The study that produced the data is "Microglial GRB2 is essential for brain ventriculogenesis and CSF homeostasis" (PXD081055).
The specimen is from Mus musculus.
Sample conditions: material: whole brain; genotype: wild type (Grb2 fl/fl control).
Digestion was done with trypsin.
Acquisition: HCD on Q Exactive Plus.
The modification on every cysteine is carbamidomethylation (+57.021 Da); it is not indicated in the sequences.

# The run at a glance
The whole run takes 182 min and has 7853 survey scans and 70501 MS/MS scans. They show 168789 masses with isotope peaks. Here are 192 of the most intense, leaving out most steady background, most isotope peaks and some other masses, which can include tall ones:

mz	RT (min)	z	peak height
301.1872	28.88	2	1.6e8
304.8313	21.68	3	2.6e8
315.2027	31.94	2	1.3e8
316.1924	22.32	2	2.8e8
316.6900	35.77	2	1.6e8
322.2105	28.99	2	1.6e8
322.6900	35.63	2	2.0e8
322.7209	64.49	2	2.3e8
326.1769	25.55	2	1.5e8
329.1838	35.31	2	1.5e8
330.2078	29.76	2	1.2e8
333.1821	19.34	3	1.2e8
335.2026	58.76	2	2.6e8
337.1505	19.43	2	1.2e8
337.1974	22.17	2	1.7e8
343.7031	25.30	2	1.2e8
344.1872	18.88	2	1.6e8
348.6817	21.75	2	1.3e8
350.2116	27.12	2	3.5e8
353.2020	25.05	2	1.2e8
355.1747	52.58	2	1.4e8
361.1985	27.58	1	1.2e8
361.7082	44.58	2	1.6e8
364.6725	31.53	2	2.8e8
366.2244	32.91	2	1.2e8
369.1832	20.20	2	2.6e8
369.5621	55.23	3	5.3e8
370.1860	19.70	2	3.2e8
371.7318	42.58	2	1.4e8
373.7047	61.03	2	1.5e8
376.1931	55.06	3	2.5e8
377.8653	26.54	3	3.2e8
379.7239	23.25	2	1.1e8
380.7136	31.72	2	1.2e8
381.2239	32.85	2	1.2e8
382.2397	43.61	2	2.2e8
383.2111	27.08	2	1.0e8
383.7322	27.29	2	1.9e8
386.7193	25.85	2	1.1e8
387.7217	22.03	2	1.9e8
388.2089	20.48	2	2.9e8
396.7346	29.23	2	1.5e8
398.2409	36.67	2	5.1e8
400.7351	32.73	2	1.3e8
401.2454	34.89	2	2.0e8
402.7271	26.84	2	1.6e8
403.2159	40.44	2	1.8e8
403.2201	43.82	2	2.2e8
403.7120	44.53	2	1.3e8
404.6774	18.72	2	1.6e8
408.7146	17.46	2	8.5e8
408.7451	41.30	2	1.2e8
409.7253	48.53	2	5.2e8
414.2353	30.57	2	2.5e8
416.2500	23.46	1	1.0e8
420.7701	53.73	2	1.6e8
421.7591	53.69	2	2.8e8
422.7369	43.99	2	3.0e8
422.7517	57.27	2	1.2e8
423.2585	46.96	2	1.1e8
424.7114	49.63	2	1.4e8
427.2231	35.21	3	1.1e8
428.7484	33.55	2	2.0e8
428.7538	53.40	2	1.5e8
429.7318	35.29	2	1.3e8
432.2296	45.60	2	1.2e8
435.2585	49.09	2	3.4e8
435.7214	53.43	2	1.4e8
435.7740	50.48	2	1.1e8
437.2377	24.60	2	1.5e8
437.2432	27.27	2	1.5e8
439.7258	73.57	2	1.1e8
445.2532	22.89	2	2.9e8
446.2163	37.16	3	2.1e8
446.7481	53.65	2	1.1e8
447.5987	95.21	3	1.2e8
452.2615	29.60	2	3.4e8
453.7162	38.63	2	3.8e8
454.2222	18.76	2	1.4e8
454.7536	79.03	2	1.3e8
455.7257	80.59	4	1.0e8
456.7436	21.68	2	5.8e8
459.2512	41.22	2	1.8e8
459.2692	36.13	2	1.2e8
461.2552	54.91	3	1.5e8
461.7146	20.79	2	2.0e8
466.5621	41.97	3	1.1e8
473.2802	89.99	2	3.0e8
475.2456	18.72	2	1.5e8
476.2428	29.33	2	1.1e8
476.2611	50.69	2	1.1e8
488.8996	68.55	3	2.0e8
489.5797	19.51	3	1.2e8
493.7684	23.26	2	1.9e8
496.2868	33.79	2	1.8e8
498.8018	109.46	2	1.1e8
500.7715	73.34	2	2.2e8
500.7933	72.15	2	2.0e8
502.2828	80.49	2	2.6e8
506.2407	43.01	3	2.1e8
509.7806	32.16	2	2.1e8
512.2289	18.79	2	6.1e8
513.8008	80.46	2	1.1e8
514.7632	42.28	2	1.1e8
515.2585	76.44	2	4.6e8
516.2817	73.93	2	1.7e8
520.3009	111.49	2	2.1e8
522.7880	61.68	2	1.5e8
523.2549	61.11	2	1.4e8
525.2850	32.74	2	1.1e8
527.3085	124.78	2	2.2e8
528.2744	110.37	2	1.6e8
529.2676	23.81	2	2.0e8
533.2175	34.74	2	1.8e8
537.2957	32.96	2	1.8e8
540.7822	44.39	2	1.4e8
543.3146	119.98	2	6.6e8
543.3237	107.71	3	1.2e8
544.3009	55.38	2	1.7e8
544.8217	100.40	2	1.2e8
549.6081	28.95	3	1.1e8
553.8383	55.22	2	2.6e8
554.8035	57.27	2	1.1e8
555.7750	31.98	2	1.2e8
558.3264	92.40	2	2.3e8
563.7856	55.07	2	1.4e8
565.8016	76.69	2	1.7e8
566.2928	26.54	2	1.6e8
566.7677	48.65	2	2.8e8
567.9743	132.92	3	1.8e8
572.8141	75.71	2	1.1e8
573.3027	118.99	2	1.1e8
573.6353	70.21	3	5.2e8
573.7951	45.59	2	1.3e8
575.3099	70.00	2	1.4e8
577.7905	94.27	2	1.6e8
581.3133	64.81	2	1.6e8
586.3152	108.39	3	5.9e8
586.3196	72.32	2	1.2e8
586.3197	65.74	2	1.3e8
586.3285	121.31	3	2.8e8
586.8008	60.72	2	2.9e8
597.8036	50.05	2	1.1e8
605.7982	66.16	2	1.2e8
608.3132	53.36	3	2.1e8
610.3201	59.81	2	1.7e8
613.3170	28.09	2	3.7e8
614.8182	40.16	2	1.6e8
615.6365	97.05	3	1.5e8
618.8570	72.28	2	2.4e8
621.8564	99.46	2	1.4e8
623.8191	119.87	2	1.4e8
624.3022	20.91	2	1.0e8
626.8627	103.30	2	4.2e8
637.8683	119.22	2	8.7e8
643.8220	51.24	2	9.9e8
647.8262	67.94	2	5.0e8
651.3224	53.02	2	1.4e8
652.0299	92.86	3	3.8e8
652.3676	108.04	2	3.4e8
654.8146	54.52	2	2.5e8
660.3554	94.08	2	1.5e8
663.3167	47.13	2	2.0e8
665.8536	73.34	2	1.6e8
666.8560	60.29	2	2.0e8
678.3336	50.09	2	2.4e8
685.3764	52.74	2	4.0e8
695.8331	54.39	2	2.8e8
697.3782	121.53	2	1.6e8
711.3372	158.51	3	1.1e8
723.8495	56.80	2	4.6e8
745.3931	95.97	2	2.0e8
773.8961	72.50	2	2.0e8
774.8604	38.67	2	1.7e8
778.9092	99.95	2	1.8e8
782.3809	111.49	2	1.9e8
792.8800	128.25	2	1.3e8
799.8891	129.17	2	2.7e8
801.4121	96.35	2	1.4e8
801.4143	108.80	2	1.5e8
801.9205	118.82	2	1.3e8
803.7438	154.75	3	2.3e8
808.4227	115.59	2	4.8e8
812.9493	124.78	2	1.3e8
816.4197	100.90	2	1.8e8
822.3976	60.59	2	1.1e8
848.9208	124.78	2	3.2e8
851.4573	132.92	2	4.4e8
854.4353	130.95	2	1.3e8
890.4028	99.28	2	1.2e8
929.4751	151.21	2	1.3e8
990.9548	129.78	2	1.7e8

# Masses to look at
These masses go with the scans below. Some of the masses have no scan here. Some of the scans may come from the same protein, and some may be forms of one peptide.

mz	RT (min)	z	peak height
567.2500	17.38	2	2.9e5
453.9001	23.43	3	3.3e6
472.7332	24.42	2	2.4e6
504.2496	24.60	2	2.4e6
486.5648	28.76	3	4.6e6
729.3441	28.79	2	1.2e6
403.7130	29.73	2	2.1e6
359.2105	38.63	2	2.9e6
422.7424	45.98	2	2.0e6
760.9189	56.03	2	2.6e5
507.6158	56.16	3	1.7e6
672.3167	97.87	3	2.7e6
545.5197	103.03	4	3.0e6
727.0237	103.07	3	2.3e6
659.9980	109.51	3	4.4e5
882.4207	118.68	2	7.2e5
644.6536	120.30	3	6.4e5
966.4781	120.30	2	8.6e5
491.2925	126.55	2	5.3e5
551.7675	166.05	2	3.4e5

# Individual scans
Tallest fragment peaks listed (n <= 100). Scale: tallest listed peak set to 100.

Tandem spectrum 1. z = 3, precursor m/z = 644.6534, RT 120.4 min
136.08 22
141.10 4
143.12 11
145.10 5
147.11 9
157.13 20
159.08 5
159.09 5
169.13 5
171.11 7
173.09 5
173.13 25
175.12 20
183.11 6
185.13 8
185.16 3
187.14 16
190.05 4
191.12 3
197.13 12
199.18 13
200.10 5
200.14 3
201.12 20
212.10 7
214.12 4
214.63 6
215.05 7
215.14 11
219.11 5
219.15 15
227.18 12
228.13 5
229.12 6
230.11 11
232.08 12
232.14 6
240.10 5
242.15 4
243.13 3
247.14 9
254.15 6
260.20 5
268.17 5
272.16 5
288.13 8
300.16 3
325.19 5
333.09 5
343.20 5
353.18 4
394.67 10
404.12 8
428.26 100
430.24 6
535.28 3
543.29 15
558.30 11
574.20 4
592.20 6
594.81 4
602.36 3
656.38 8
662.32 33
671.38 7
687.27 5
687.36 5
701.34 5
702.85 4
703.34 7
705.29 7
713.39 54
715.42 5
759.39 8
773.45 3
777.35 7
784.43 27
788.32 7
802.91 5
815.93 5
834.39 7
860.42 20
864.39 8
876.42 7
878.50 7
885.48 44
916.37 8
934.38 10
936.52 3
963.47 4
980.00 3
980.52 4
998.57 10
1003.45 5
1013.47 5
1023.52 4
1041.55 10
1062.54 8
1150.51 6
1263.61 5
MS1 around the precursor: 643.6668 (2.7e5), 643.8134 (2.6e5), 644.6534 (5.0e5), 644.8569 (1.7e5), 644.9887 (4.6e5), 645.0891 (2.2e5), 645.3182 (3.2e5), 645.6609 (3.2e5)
Peak assignments: 175.12 -> y1 +R, 232.14 -> y2 +G, 428.26 -> y4 +PV, 214.63 -> y4++, 543.29 -> y5 +D, 656.38 -> y6 +L, 713.39 -> y7 +G, 784.43 -> y8 +A, 885.48 -> y9 +T, 998.57 -> y10 +I, 232.08 -> b2 +AC, 404.12 -> b4 +GD, 592.20 -> b6 +ST, 705.29 -> b7 +L, 934.38 -> b9 +TQ, 574.20 -> b6-H2O, 687.27 -> b7-H2O, 788.32 -> b8-H2O, 916.37 -> b9-H2O, 212.10 -> internal TAG-H2O, 230.11 -> internal TAG, 242.15 -> internal AGL, 254.15 -> internal PVG, 325.19 -> internal LTQ-H2O, 333.09 -> internal CGD, 343.20 -> internal LTQ
Rank 1: ACGDSTLTQITAGLDPVGR [99%]
From: Guanine nucleotide-binding protein G(I)/G(S)/G(T) subunit beta-2 (Gnb2, P62880)

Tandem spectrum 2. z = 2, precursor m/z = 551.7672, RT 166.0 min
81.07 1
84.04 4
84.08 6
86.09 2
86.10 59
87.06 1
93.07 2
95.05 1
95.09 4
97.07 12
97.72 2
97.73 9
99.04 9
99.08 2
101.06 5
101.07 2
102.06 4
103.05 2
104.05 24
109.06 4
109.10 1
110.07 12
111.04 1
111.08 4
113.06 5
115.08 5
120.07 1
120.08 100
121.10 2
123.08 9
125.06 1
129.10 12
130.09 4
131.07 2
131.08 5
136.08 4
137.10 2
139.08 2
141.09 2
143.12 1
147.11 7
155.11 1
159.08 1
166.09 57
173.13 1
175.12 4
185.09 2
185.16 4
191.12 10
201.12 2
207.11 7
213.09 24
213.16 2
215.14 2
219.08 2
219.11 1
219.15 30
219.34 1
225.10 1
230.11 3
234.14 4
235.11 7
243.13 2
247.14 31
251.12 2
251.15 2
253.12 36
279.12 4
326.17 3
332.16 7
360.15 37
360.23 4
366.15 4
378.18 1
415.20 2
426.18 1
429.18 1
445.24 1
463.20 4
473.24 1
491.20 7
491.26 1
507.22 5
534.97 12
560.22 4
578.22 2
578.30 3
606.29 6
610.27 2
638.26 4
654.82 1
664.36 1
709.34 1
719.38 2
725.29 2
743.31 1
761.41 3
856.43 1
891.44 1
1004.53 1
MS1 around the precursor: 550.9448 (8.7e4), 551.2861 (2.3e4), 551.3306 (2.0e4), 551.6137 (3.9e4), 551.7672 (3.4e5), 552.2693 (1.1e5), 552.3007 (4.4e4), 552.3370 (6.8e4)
Peak assignments: 166.09 -> y1 +F, 253.12 -> y2 +S, 743.31 -> y6, 247.14 -> b2 +FV, 360.23 -> b3 +I, 719.38 -> b6 +PDF, 235.11 -> y2-H2O, 366.15 -> y3-H2O, 725.29 -> y6-H2O, 219.15 -> a2, 185.09 -> internal PD-CO, 185.16 -> internal VI-CO, 213.09 -> internal PD, 213.16 -> internal VI, 219.08 -> internal MS, 251.12 -> internal FM-CO, 279.12 -> internal FM, 326.17 -> internal IPD, 360.15 -> internal PDF, 473.24 -> internal IPDF, 491.20 -> internal PDFM, 86.10 -> imm(L/I), 104.05 -> imm(M), 120.08 -> imm(F)
Rank 1: FVIPDFMSF [95%]
From: Glutaminase kidney isoform, mitochondrial (Gls, D3Z7P3)

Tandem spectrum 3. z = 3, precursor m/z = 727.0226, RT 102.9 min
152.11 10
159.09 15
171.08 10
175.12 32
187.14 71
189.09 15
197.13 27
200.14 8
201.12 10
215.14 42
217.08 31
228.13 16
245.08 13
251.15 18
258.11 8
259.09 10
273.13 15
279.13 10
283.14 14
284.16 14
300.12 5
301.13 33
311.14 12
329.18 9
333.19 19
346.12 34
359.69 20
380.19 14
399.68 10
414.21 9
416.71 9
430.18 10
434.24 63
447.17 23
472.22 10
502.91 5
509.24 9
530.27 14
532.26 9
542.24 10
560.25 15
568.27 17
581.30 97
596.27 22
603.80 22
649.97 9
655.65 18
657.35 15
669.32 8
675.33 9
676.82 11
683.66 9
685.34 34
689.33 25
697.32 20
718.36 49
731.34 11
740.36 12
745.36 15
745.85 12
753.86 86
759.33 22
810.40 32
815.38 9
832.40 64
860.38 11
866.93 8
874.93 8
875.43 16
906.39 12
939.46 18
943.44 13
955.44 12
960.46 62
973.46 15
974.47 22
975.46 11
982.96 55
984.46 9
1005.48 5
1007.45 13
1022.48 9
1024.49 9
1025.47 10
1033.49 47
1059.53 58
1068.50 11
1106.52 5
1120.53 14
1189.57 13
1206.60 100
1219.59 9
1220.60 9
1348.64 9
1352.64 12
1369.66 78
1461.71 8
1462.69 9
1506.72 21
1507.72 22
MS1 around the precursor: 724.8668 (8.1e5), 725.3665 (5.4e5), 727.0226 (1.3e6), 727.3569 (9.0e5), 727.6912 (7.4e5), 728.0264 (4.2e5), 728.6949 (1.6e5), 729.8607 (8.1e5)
Peak assignments: 175.12 -> y1 +R, 333.19 -> y3 +SA, 434.24 -> y4 +T, 581.30 -> y5 +F, 718.36 -> y6 +H, 359.69 -> y6++, 832.40 -> y7 +N, 416.71 -> y7++, 960.46 -> y8 +Q, 1059.53 -> y9 +V, 530.27 -> y9++, 1206.60 -> y10 +F, 603.80 -> y10++, 1369.66 -> y11 +Y, 685.34 -> y11++, 1506.72 -> y12 +H, 753.86 -> y12++, 874.93 -> y14++ +EL, 939.46 -> y15++ +E, 982.96 -> y16++ +S, 655.65 -> y16+++, 1033.49 -> y17++ +T, 689.33 -> y17+++, 215.14 -> b2 +IT, 560.25 -> b5 +SEE, 810.40 -> b7 +LH, 973.46 -> b8 +Y, 1120.53 -> b9 +F, 1219.59 -> b10 +V, 1461.71 -> b12 +QN, 815.38 -> y7-NH3, 943.44 -> y8-NH3, 472.22 -> y8-NH3++, 1189.57 -> y10-NH3, 1352.64 -> y11-NH3, 676.82 -> y11-NH3++, 1024.49 -> y17-H2O++, 197.13 -> b2-H2O, 284.16 -> b3-H2O, 542.24 -> b5-H2O, 955.44 -> b8-H2O, 187.14 -> a2, 532.26 -> a5, 171.08 -> internal TS-H2O, 189.09 -> internal TS, 200.14 -> internal VQ-CO, 217.08 -> internal SE, 228.13 -> internal VQ, 251.15 -> internal LH, 259.09 -> internal EE, 273.13 -> internal HY-CO, 283.14 -> internal YF-CO, 301.13 -> internal HY, 311.14 -> internal YF, 346.12 -> internal SEE, 380.19 -> internal ELH, 414.21 -> internal LHY, 447.17 -> internal TSEE, 509.24 -> internal EELH, 875.43 -> y14++ iso1, 1220.60 -> b10 iso1, 1507.72 -> y12 iso1
Rank 1: ITSEELHYFVQNHFTSAR [99%]
From: Cytochrome b-c1 complex subunit 2, mitochondrial (Uqcrc2, Q9DB77)

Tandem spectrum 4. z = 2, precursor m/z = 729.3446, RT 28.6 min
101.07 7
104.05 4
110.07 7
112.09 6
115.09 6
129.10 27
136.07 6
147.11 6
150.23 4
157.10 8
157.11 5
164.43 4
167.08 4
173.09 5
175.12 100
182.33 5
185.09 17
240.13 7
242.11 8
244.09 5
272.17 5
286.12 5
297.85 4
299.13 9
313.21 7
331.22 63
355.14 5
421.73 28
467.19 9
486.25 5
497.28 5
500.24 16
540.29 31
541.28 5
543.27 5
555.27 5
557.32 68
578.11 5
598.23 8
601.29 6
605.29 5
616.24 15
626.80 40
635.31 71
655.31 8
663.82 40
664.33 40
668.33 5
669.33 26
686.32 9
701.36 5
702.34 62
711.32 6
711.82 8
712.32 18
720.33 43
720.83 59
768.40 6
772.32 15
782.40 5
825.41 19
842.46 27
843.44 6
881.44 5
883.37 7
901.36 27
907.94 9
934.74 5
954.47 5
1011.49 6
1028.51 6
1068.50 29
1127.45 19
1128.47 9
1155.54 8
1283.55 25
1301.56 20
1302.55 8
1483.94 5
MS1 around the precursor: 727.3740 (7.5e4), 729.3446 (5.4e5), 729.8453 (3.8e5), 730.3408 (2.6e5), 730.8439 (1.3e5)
Peak assignments: 175.12 -> y1 +R, 331.22 -> y2 +R, 557.32 -> y4 +PE, 842.46 -> y7 +GVE, 421.73 -> y7++, 486.25 -> y8++ +E, 1028.51 -> y9 +G, 543.27 -> y10++ +G, 635.31 -> y12++ +PS, 663.82 -> y13++ +G, 286.12 -> b3 +MGP, 616.24 -> b7, 772.32 -> b9 +GV, 901.36 -> b10 +E, 1127.45 -> b12 +PE, 1283.55 -> b13 +R, 157.11 -> y1-H2O, 313.21 -> y2-H2O, 540.29 -> y4-NH3, 669.33 -> y5-NH3, 768.40 -> y6-NH3, 825.41 -> y7-NH3, 954.47 -> y8-NH3, 1011.49 -> y9-NH3, 1068.50 -> y10-NH3, 1155.54 -> y11-NH3, 626.80 -> y12-NH3++, 655.31 -> y13-NH3++, 355.14 -> b4-H2O, 598.23 -> b7-H2O, 883.37 -> b10-H2O, 720.33 -> precursor-H2O++, 720.83 -> precursor-NH3++, 129.10 -> internal GV-CO, 157.10 -> internal GV, 167.08 -> internal PS-H2O, 185.09 -> internal PS, 242.11 -> internal GPS, 244.09 -> internal GGE, 299.13 -> internal GPSG, 104.05 -> imm(M), 112.09 -> imm(R-NH3), 664.33 -> y13++ iso1
Rank 1: MGPSGGEGVEPERR [99%]
From: LIM and SH3 domain protein 1 (Lasp1, Q61792)

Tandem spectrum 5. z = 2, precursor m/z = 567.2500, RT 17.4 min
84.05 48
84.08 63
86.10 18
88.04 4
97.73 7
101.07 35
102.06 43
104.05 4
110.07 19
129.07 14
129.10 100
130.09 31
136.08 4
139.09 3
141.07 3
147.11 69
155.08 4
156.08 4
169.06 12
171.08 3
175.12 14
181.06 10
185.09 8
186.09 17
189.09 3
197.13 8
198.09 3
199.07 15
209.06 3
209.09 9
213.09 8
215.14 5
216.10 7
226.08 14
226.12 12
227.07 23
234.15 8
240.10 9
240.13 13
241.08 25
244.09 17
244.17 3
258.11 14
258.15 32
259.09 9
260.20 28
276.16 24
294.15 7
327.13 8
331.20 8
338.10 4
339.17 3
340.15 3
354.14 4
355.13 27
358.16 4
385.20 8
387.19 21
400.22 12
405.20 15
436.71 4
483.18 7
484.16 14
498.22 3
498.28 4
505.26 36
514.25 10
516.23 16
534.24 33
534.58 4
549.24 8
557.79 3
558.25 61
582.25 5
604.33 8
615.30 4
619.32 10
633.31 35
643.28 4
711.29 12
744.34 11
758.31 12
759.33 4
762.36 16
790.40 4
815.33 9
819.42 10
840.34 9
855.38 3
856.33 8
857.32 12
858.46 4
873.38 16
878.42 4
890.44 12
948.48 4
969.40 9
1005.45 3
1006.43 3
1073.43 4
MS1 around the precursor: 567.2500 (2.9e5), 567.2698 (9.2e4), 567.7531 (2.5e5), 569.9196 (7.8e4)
Peak assignments: 147.11 -> y1 +K, 276.16 -> y2 +E, 405.20 -> y3 +E, 534.24 -> y4 +E, 633.31 -> y5 +V, 762.36 -> y6 +E, 1005.45 -> y8 +DQ, 244.09 -> b2 +QD, 129.10 -> y1-H2O, 130.09 -> y1-NH3, 258.15 -> y2-H2O, 387.19 -> y3-H2O, 516.23 -> y4-H2O, 615.30 -> y5-H2O, 744.34 -> y6-H2O, 873.38 -> y7-NH3, 436.71 -> y7-H2O++, 226.08 -> b2-H2O, 227.07 -> b2-NH3, 354.14 -> b3-H2O, 355.13 -> b3-NH3, 483.18 -> b4-H2O, 484.16 -> b4-NH3, 582.25 -> b5-H2O, 711.29 -> b6-H2O, 840.34 -> b7-H2O, 101.07 -> a1, 216.10 -> a2, 558.25 -> precursor-H2O++, 240.10 -> internal QE-H2O, 241.08 -> internal EE-H2O, 258.11 -> internal QE, 259.09 -> internal EE, 340.15 -> internal EVE-H2O, 358.16 -> internal EVE, 84.05 -> imm(E-H2O), 84.08 -> imm(K-NH3), 88.04 -> imm(D), 102.06 -> imm(E)
Rank 1: QDQEVEEEK [99%]
From: Tubulin-specific chaperone C (Tbcc, Q8VCN9)

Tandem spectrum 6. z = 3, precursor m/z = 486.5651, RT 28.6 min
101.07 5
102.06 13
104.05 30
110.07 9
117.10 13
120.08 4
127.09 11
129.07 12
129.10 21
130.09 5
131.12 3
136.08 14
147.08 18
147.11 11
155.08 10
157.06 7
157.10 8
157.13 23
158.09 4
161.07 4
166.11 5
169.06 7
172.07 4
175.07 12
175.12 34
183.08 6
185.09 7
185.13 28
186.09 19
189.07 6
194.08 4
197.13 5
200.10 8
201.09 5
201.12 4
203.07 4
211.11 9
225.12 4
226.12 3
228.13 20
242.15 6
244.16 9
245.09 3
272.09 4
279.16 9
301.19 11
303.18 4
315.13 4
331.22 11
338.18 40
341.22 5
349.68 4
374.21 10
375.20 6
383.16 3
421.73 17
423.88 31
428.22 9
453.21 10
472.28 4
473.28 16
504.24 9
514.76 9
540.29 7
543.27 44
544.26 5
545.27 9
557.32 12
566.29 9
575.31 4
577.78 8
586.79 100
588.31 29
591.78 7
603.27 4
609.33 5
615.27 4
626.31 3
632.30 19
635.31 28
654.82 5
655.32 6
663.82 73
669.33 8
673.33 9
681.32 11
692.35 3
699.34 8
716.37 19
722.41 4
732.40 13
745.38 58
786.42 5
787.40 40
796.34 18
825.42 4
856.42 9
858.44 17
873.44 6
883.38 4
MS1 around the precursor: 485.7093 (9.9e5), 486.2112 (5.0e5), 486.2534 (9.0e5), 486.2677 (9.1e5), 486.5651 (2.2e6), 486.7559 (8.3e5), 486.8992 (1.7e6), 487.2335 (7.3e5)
Same neutral mass as scan 4, at another charge and at about the same time. Recurring here: that scan's y1, y2, y4, y7++, y10++, y12++ and y13++.
Peak assignments: 175.12 -> y1 +R, 331.22 -> y2 +R, 166.11 -> y2++, 557.32 -> y4 +PE, 279.16 -> y4++, 421.73 -> y7++ +GVE, 514.76 -> y9++ +GE, 543.27 -> y10++ +G, 586.79 -> y11++ +S, 635.31 -> y12++ +P, 423.88 -> y12+++, 663.82 -> y13++ +G, 189.07 -> b2 +MG, 158.09 -> y1-NH3, 540.29 -> y4-NH3, 669.33 -> y5-NH3, 825.42 -> y7-NH3, 577.78 -> y11-H2O++, 626.31 -> y12-H2O++, 654.82 -> y13-H2O++, 161.07 -> a2, 102.06 -> imm(E), 104.05 -> imm(M), 655.32 -> y13-H2O++ iso1
Rank 1: MGPSGGEGVEPERR [99%]
From: LIM and SH3 domain protein 1 (Lasp1, Q61792)

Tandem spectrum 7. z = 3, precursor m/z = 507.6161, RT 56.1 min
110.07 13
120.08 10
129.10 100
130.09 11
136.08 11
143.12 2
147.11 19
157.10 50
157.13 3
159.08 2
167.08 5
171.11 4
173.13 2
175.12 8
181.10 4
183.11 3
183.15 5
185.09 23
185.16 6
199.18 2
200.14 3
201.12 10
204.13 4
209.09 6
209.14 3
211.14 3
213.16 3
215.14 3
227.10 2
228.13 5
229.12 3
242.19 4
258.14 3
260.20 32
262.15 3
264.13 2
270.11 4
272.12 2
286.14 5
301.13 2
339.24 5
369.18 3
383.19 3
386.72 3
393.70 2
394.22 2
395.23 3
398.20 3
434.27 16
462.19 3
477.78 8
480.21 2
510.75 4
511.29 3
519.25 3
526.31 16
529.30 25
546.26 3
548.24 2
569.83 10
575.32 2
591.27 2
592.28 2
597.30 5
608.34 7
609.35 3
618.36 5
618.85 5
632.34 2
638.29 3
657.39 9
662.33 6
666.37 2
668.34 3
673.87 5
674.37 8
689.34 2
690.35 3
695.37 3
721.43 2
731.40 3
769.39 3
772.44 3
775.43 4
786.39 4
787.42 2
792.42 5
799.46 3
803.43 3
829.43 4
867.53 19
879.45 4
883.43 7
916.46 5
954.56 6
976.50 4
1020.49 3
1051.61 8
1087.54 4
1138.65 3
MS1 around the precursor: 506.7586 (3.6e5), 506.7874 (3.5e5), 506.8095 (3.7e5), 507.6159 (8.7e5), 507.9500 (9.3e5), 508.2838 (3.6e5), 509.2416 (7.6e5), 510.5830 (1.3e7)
Peak assignments: 147.11 -> y1 +K, 260.20 -> y2 +I, 529.30 -> y5 +PGD, 657.39 -> y6 +K, 867.53 -> y8 +PI, 434.27 -> y8++, 954.56 -> y9 +S, 477.78 -> y9++, 1051.61 -> y10 +P, 526.31 -> y10++, 1138.65 -> y11 +S, 569.83 -> y11++, 618.36 -> y12++ +P, 157.10 -> b2 +GV, 286.14 -> b3 +E, 383.19 -> b4 +P, 130.09 -> y1-NH3, 242.19 -> y2-H2O, 511.29 -> y5-H2O, 609.35 -> y12-H2O++, 673.87 -> y13-H2O++, 129.10 -> a2, 258.14 -> a3, 167.08 -> internal PS-H2O, 183.15 -> internal PI-CO, 185.09 -> internal PS, 201.12 -> internal VE-CO, 209.09 -> internal EP-H2O, 211.14 -> internal PI, 227.10 -> internal EP, 229.12 -> internal VE, 270.11 -> internal PGD, 272.12 -> internal SPS, 339.24 -> internal PIK, 369.18 -> internal PSPS, 395.23 -> internal PSPI, 398.20 -> internal KPGD, 608.34 -> internal PIKPGD, 674.37 -> y13-H2O++ iso1
Rank 1: GVEPSPSPIKPGDIK [99%]
From: Ubiquitin recognition factor in ER-associated degradation protein 1 (Ufd1, P70362)

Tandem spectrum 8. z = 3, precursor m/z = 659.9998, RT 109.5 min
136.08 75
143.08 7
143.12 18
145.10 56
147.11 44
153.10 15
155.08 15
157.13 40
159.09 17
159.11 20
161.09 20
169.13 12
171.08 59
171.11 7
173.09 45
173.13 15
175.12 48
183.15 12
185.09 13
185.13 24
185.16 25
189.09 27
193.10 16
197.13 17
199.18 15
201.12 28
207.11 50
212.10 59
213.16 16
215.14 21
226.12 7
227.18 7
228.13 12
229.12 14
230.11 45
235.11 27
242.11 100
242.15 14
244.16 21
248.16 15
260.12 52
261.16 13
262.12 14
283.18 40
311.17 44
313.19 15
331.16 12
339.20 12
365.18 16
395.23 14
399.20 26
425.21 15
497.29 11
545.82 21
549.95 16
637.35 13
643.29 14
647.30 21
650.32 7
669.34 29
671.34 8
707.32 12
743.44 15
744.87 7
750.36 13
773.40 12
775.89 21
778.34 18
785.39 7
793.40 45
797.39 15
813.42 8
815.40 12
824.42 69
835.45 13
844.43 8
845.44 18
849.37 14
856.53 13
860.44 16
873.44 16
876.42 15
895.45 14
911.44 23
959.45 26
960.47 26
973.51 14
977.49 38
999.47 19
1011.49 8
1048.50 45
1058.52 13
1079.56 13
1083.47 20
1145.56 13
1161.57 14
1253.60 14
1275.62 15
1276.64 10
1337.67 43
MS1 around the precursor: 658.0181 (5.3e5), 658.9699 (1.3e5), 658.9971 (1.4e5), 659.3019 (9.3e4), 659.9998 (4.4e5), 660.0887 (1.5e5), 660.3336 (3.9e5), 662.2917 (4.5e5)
Peak assignments: 147.11 -> y1 +K, 248.16 -> y2 +T, 395.23 -> y3 +F, 637.35 -> y5 +LE, 999.47 -> y8 +PQD[Cation:Na], 1337.67 -> y11 +PLQ, 669.34 -> y11++, 775.89 -> y14++ +GGV, 824.42 -> y15++ +P, 895.45 -> y17++ +AA, 189.09 -> b2 +TS, 260.12 -> b3 +A, 331.16 -> b4 +A, 171.08 -> b2-H2O, 242.11 -> b3-H2O, 161.09 -> a2, 212.10 -> internal PGG, 226.12 -> internal APG, 230.11 -> internal SAA, 311.17 -> internal PGGV, 339.20 -> internal PLQ
Rank 1: TSAAPGGVPLQPQDLEFTK with a sodium ion in place of a proton (+21.982 Da); the site is not settled [90%]
From: Cytochrome b-c1 complex subunit 2, mitochondrial (Uqcrc2, Q9DB77)

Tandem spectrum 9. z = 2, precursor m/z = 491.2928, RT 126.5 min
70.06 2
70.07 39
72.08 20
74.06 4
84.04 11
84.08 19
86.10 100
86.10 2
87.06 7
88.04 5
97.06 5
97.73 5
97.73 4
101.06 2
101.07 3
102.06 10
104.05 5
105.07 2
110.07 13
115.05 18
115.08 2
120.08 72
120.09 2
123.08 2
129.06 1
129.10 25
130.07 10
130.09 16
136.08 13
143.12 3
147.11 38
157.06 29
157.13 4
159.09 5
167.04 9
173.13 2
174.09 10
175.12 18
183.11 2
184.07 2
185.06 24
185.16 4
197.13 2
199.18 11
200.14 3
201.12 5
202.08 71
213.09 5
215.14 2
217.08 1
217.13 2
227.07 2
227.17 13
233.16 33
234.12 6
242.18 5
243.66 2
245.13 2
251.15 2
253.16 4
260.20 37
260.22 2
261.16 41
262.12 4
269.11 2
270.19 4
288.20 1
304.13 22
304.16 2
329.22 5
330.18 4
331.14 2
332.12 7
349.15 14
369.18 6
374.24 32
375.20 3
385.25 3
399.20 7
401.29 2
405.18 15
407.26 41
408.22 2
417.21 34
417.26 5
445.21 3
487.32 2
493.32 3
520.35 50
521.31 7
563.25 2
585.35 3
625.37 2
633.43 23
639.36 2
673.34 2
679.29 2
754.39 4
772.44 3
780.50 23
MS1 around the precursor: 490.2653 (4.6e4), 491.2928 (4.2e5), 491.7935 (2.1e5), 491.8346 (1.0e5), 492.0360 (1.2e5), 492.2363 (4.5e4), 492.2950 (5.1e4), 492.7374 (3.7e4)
Peak assignments: 147.11 -> y1 +K, 260.20 -> y2 +L, 407.26 -> y3 +F, 520.35 -> y4 +I, 633.43 -> y5 +I, 780.50 -> y6 +F, 202.08 -> b2 +SN, 349.15 -> b3 +F, 129.10 -> y1-H2O, 130.09 -> y1-NH3, 242.18 -> y2-H2O, 184.07 -> b2-H2O, 185.06 -> b2-NH3, 331.14 -> b3-H2O, 332.12 -> b3-NH3, 445.21 -> b4-NH3, 174.09 -> a2, 199.18 -> internal II-CO, 227.17 -> internal II, 233.16 -> internal FI-CO, 234.12 -> internal NF-CO, 261.16 -> internal FI, 262.12 -> internal NF, 374.24 -> internal FII, 375.20 -> internal NFI, 487.32 -> internal IIFL, 521.31 -> internal FIIF, 84.08 -> imm(K-NH3), 86.10 -> imm(L/I), 87.06 -> imm(N), 120.08 -> imm(F)
Rank 1: SNFIIFLK [99%]
From: P2Y purinoceptor 12 (P2ry12, Q9CPV9)

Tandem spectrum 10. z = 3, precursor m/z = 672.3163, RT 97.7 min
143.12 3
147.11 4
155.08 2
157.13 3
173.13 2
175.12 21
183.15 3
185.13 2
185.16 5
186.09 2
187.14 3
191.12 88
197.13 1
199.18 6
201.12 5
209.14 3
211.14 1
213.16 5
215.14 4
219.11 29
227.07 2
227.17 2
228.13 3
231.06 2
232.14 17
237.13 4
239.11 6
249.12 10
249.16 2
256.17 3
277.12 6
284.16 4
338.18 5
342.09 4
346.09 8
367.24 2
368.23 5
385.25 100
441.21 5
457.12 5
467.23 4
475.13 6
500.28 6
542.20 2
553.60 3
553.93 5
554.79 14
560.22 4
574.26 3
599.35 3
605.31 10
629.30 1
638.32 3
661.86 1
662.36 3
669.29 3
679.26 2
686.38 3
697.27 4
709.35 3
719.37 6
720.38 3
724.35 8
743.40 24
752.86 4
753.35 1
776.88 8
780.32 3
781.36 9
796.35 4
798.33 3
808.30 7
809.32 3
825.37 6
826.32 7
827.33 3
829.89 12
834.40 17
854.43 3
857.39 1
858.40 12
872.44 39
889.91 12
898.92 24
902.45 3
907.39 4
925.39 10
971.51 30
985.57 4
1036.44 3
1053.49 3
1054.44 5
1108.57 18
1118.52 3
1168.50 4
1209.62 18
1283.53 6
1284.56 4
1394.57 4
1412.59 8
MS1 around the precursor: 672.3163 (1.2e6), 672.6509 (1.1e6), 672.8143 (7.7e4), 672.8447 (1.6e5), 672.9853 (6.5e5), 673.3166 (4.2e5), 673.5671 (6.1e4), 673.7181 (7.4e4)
Peak assignments: 175.12 -> y1 +R, 385.25 -> y3 +PI, 500.28 -> y4 +D, 599.35 -> y5 +V, 686.38 -> y6 +S, 743.40 -> y7 +G, 872.44 -> y8 +E, 971.51 -> y9 +V, 1108.57 -> y10 +H, 554.79 -> y10++, 1209.62 -> y11 +T, 605.31 -> y11++, 661.86 -> y12++ +I, 719.37 -> y13++ +D, 776.88 -> y14++ +D, 834.40 -> y15++ +D, 898.92 -> y16++ +E, 219.11 -> b2 +AF, 367.24 -> y3-H2O, 368.23 -> y3-NH3, 854.43 -> y8-H2O, 889.91 -> y16-H2O++, 191.12 -> a2, 183.15 -> internal PI-CO, 187.14 -> internal IT-CO, 197.13 -> internal IT-H2O, 209.14 -> internal HV-CO, 211.14 -> internal PI, 215.14 -> internal IT, 231.06 -> internal DD, 237.13 -> internal HV, 239.11 -> internal TH, 249.12 -> internal FE-CO, 277.12 -> internal FE, 338.18 -> internal THV, 346.09 -> internal DDD, 467.23 -> internal DITH, 475.13 -> internal EDDD
Rank 1: AFEDDDITHVEGSVDPIR [99%]
From: Obg-like ATPase 1 (Ola1, Q9CZ30)

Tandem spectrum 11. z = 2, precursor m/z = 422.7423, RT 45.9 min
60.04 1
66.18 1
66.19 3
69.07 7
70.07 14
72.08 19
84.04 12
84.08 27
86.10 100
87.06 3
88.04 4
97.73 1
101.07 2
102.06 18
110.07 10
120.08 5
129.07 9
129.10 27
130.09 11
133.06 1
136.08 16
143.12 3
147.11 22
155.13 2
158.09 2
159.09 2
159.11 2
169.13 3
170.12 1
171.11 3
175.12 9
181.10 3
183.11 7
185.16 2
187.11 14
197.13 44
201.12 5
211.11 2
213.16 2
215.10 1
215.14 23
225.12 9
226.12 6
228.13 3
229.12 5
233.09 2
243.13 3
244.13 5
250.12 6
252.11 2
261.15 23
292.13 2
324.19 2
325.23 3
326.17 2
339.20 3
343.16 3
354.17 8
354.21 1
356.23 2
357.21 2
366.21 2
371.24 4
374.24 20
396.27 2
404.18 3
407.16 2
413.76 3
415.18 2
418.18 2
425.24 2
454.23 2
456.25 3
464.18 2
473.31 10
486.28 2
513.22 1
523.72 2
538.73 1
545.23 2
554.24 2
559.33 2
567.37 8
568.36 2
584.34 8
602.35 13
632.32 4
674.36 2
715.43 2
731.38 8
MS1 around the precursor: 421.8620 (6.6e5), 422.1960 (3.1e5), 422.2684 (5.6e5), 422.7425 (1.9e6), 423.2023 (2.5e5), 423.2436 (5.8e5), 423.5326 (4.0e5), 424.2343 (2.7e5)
Peak assignments: 147.11 -> y1 +K, 261.15 -> y2 +N, 374.24 -> y3 +L, 473.31 -> y4 +V, 602.35 -> y5 +E, 715.43 -> y6 +I, 243.13 -> b2 +EI, 129.10 -> y1-H2O, 130.09 -> y1-NH3, 244.13 -> y2-NH3, 356.23 -> y3-H2O, 357.21 -> y3-NH3, 225.12 -> b2-H2O, 354.17 -> b3-H2O, 102.06 -> a1, 215.14 -> a2, 185.16 -> internal VL-CO, 201.12 -> internal EV-CO, 211.11 -> internal EV-H2O, 213.16 -> internal VL, 228.13 -> internal LN, 229.12 -> internal EV, 456.25 -> internal EVLN, 72.08 -> imm(V), 84.04 -> imm(E-H2O), 84.08 -> imm(K-NH3), 86.10 -> imm(L/I), 87.06 -> imm(N)
Rank 1: EIEVLNK [99%]
From: Obg-like ATPase 1 (Ola1, Q9CZ30)

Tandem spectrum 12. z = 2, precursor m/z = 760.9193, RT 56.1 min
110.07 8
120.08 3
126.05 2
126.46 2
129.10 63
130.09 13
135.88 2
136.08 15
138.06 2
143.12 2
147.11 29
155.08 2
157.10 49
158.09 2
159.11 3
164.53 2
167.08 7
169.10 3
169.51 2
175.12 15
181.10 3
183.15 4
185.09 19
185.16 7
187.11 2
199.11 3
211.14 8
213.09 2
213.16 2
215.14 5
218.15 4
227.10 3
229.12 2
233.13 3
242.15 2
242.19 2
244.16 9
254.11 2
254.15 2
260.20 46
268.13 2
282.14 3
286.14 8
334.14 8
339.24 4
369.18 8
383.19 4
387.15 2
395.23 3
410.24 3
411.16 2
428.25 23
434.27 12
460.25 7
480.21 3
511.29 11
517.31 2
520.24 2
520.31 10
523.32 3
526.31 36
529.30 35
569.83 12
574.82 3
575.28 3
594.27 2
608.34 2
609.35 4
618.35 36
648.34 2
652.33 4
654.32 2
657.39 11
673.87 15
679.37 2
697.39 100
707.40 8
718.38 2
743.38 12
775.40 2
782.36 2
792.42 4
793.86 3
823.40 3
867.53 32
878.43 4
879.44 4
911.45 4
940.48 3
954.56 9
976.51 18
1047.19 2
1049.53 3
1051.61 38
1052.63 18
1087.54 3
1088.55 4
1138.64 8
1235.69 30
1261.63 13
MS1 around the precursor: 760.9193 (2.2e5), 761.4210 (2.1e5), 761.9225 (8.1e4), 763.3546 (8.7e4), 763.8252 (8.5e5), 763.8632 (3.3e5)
Same neutral mass as scan 7, in a different charge state and at about the same time. Shared peaks include that scan's y8, y8++, y9, y10, y10++, y11, y11++ and y12++.
Peak assignments: 147.11 -> y1 +K, 260.20 -> y2 +I, 529.30 -> y5 +PGD, 657.39 -> y6 +K, 867.53 -> y8 +PI, 434.27 -> y8++, 954.56 -> y9 +S, 1051.61 -> y10 +P, 526.31 -> y10++, 1138.64 -> y11 +S, 569.83 -> y11++, 1235.69 -> y12 +P, 618.35 -> y12++, 157.10 -> b2 +GV, 286.14 -> b3 +E, 383.19 -> b4 +P, 654.32 -> b7 +SPS, 1261.63 -> b13, 130.09 -> y1-NH3, 242.19 -> y2-H2O, 511.29 -> y5-H2O, 517.31 -> y10-H2O++, 609.35 -> y12-H2O++, 673.87 -> y13-H2O++, 268.13 -> b3-H2O, 129.10 -> a2, 155.08 -> internal PG, 167.08 -> internal PS-H2O, 183.15 -> internal PI-CO, 185.09 -> internal PS, 199.11 -> internal EP-CO, 211.14 -> internal PI, 227.10 -> internal EP, 229.12 -> internal VE, 282.14 -> internal PSP, 339.24 -> internal PIK, 369.18 -> internal PSPS, 395.23 -> internal PSPI, 523.32 -> internal PSPIK, 608.34 -> internal PIKPGD
Rank 1: GVEPSPSPIKPGDIK [99%]
From: Ubiquitin recognition factor in ER-associated degradation protein 1 (Ufd1, P70362)

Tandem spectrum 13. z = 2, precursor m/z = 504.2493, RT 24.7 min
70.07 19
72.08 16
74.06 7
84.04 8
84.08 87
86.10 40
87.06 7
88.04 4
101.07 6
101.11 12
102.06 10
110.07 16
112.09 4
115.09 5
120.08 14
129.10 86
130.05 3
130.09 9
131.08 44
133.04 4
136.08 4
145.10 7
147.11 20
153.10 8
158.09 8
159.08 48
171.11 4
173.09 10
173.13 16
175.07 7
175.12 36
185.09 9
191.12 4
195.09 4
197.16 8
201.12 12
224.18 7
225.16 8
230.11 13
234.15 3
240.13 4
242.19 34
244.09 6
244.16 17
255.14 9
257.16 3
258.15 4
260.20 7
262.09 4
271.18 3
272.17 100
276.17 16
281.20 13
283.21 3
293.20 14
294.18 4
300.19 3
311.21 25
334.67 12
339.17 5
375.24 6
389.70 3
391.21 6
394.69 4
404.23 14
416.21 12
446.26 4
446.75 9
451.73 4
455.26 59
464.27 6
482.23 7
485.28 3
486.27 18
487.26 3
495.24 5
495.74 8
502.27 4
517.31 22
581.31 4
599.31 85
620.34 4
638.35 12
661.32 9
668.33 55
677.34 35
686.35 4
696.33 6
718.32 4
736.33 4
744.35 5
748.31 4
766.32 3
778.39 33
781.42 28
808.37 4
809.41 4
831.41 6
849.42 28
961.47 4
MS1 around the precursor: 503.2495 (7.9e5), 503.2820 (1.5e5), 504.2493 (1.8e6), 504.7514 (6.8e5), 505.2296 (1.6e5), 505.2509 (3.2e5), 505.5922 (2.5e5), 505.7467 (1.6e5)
Peak assignments: 175.12 -> y1 +R, 276.17 -> y2 +T, 404.23 -> y3 +Q, 517.31 -> y4 +L, 677.34 -> y5 +C, 339.17 -> y5++, 778.39 -> y6 +T, 389.70 -> y6++, 849.42 -> y7 +A, 159.08 -> b2 +SA, 230.11 -> b3 +A, 158.09 -> y1-NH3, 831.41 -> y7-H2O, 416.21 -> y7-H2O++, 451.73 -> y8-H2O++, 131.08 -> a2, 495.24 -> precursor-H2O++, 495.74 -> precursor-NH3++, 74.06 -> imm(T), 84.04 -> imm(Q-NH3), 86.10 -> imm(L/I), 101.07 -> imm(Q), 112.09 -> imm(R-NH3), 133.04 -> imm(C(cam))
Rank 1: SAATCLQTR [99%]
From: [Pyruvate dehydrogenase [acetyl-transferring]]-phosphatase 1, mitochondrial (Pdp1, Q3UV70)

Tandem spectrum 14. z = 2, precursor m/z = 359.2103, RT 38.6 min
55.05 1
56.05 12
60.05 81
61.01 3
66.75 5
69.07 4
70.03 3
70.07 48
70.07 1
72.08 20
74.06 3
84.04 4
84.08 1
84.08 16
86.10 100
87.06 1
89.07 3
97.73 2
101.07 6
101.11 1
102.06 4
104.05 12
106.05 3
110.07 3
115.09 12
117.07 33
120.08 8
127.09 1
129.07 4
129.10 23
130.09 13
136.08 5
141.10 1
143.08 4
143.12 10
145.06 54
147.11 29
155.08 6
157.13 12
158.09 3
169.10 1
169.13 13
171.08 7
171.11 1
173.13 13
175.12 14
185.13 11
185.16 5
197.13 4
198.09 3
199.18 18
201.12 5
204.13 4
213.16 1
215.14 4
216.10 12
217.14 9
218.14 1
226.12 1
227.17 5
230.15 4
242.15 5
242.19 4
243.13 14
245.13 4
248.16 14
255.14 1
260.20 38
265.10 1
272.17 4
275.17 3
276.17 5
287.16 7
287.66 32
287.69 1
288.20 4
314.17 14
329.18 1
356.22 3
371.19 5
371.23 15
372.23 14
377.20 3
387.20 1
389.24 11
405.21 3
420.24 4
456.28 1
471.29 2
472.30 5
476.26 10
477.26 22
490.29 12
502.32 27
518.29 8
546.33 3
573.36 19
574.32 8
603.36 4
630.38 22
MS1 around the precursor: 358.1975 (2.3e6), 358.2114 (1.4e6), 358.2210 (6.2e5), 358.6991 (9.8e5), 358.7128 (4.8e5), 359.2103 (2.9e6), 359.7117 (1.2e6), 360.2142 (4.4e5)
Peak assignments: 147.11 -> y1 +K, 260.20 -> y2 +L, 389.24 -> y3 +E, 502.32 -> y4 +L, 573.36 -> y5 +A, 630.38 -> y6 +G, 145.06 -> b2 +SG, 216.10 -> b3 +A, 329.18 -> b4 +L, 129.10 -> y1-H2O, 130.09 -> y1-NH3, 242.19 -> y2-H2O, 371.23 -> y3-H2O, 198.09 -> b3-H2O, 60.05 -> a1, 117.07 -> a2, 101.07 -> internal GA-CO, 129.07 -> internal GA, 157.13 -> internal AL-CO, 185.13 -> internal AL, 215.14 -> internal LE-CO, 242.15 -> internal GAL, 243.13 -> internal LE, 314.17 -> internal ALE, 356.22 -> internal LEL, 371.19 -> internal GALE, 84.04 -> imm(E-H2O), 84.08 -> imm(K-NH3), 86.10 -> imm(L/I), 101.11 -> imm(K), 102.06 -> imm(E)
Rank 1: SGALELK [99%]
From: Obg-like ATPase 1 (Ola1, Q9CZ30)

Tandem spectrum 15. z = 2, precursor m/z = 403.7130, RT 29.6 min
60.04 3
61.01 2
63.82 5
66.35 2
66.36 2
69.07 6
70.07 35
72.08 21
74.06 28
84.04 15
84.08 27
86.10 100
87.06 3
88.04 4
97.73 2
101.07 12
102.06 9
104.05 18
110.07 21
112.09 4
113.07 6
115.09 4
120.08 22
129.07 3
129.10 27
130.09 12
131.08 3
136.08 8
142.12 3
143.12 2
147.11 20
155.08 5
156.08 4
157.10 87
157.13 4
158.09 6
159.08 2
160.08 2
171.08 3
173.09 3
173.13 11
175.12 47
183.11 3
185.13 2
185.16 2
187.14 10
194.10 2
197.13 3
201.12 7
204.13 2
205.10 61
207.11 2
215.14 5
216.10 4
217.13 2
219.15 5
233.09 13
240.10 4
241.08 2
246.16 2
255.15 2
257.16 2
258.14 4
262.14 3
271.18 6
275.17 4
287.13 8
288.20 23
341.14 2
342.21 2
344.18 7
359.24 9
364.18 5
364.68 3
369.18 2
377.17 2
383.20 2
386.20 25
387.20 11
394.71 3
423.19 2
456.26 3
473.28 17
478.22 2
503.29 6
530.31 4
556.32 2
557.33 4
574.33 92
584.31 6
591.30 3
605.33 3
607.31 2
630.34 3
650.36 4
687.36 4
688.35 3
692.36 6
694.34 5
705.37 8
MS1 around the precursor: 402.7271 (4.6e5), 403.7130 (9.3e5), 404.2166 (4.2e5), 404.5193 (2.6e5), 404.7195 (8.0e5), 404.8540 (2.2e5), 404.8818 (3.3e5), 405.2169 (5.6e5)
Peak assignments: 175.12 -> y1 +R, 288.20 -> y2 +L, 359.24 -> y3 +A, 473.28 -> y4 +N, 574.33 -> y5 +T, 705.37 -> y6 +M, 233.09 -> b2 +TM, 158.09 -> y1-NH3, 271.18 -> y2-NH3, 342.21 -> y3-NH3, 456.26 -> y4-NH3, 556.32 -> y5-H2O, 687.36 -> y6-H2O, 344.18 -> y6-H2O++, 74.06 -> a1, 205.10 -> a2, 394.71 -> precursor-H2O++, 157.13 -> internal AL-CO, 185.13 -> internal AL, 216.10 -> internal TN, 287.13 -> internal TNA, 86.10 -> imm(L/I), 87.06 -> imm(N), 104.05 -> imm(M), 112.09 -> imm(R-NH3)
Rank 1: TMTNALR [99%]
From: 26S proteasome non-ATPase regulatory subunit 3 (Psmd3, P14685)

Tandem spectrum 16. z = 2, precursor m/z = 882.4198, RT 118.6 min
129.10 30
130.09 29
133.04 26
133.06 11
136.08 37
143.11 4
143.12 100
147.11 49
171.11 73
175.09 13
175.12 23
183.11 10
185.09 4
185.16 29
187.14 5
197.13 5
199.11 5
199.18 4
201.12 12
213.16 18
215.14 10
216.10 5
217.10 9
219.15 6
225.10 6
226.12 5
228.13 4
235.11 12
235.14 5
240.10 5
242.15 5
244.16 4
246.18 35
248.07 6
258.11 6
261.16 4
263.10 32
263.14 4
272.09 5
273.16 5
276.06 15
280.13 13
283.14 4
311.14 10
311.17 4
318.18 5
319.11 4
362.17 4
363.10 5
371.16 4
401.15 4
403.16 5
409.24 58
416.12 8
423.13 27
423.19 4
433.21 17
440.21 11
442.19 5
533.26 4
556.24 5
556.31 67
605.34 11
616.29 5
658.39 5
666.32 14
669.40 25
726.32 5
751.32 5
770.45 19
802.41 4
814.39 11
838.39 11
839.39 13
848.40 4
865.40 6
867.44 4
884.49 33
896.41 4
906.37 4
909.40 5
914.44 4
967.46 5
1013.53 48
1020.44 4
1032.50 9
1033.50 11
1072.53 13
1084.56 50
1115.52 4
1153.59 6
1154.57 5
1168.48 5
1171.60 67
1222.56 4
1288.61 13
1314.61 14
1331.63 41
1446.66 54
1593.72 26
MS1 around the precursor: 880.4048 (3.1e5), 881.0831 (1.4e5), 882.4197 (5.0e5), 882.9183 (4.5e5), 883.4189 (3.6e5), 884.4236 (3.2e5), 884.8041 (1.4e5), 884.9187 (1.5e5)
Peak assignments: 147.11 -> y1 +K, 246.18 -> y2 +V, 409.24 -> y3 +Y, 556.31 -> y4 +F, 669.40 -> y5 +L, 770.45 -> y6 +T, 884.49 -> y7 +N, 1013.53 -> y8 +E, 1084.56 -> y9 +A, 1171.60 -> y10 +S, 1331.63 -> y11 +C, 666.32 -> y11++, 1446.66 -> y12 +D, 1593.72 -> y13 +F, 171.11 -> b2 +AV, 318.18 -> b3 +F, 433.21 -> b4 +D, 129.10 -> y1-H2O, 130.09 -> y1-NH3, 1153.59 -> y10-H2O, 1154.57 -> y10-NH3, 1314.61 -> y11-NH3, 838.39 -> y14-NH3++, 143.12 -> a2, 187.14 -> internal TL-CO, 197.13 -> internal TL-H2O, 215.14 -> internal TL, 216.10 -> internal NT, 235.11 -> internal FD-CO, 235.14 -> internal YV-CO, 248.07 -> internal CS, 261.16 -> internal LF, 263.10 -> internal FD, 263.14 -> internal YV, 276.06 -> internal DC, 283.14 -> internal FY-CO, 311.14 -> internal FY, 319.11 -> internal CSA, 362.17 -> internal VFD, 363.10 -> internal DCS, 423.13 -> internal FDC, 133.04 -> imm(C(cam)), 136.08 -> imm(Y)
Rank 1: AVFDCSAENTLFYVK [99%]
From: P2Y purinoceptor 12 (P2ry12, Q9CPV9)

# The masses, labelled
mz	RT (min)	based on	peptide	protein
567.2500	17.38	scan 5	QDQEVEEEK	Tbcc
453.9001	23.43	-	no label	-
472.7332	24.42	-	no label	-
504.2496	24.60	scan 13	SAATCLQTR	Pdp1
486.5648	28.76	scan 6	MGPSGGEGVEPERR	Lasp1
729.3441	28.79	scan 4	MGPSGGEGVEPERR	Lasp1
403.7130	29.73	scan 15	TMTNALR	Psmd3
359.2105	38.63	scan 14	SGALELK	Ola1
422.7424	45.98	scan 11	EIEVLNK	Ola1
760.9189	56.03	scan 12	GVEPSPSPIKPGDIK	Ufd1
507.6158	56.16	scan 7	GVEPSPSPIKPGDIK	Ufd1
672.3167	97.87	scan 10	AFEDDDITHVEGSVDPIR	Ola1
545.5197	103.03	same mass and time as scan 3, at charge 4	ITSEELHYFVQNHFTSAR	Uqcrc2
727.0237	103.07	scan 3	ITSEELHYFVQNHFTSAR	Uqcrc2
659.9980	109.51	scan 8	TSAAPGGVPLQPQDLEFTK with a sodium ion in place of a proton (+21.982 Da) (unlocalised)	Uqcrc2
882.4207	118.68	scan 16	AVFDCSAENTLFYVK	P2ry12
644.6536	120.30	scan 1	ACGDSTLTQITAGLDPVGR	Gnb2
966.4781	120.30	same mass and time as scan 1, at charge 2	ACGDSTLTQITAGLDPVGR	Gnb2
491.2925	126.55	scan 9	SNFIIFLK	P2ry12
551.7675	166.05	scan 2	FVIPDFMSF	Gls

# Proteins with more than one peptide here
- Scans 3 and 8: 2 peptides of Cytochrome b-c1 complex subunit 2, mitochondrial (Uqcrc2, Q9DB77). These scans cover residues 24-42 and 200-217 of its 453 residues.
- Scans 9 and 16: 2 peptides of P2Y purinoceptor 12 (P2ry12, Q9CPV9). These scans cover residues 63-70 and 272-286 of its 347 residues.
- Scans 10, 11 and 14: 3 peptides of Obg-like ATPase 1 (Ola1, Q9CZ30). These scans cover residues 126-143, 210-216 and 264-270 of its 396 residues.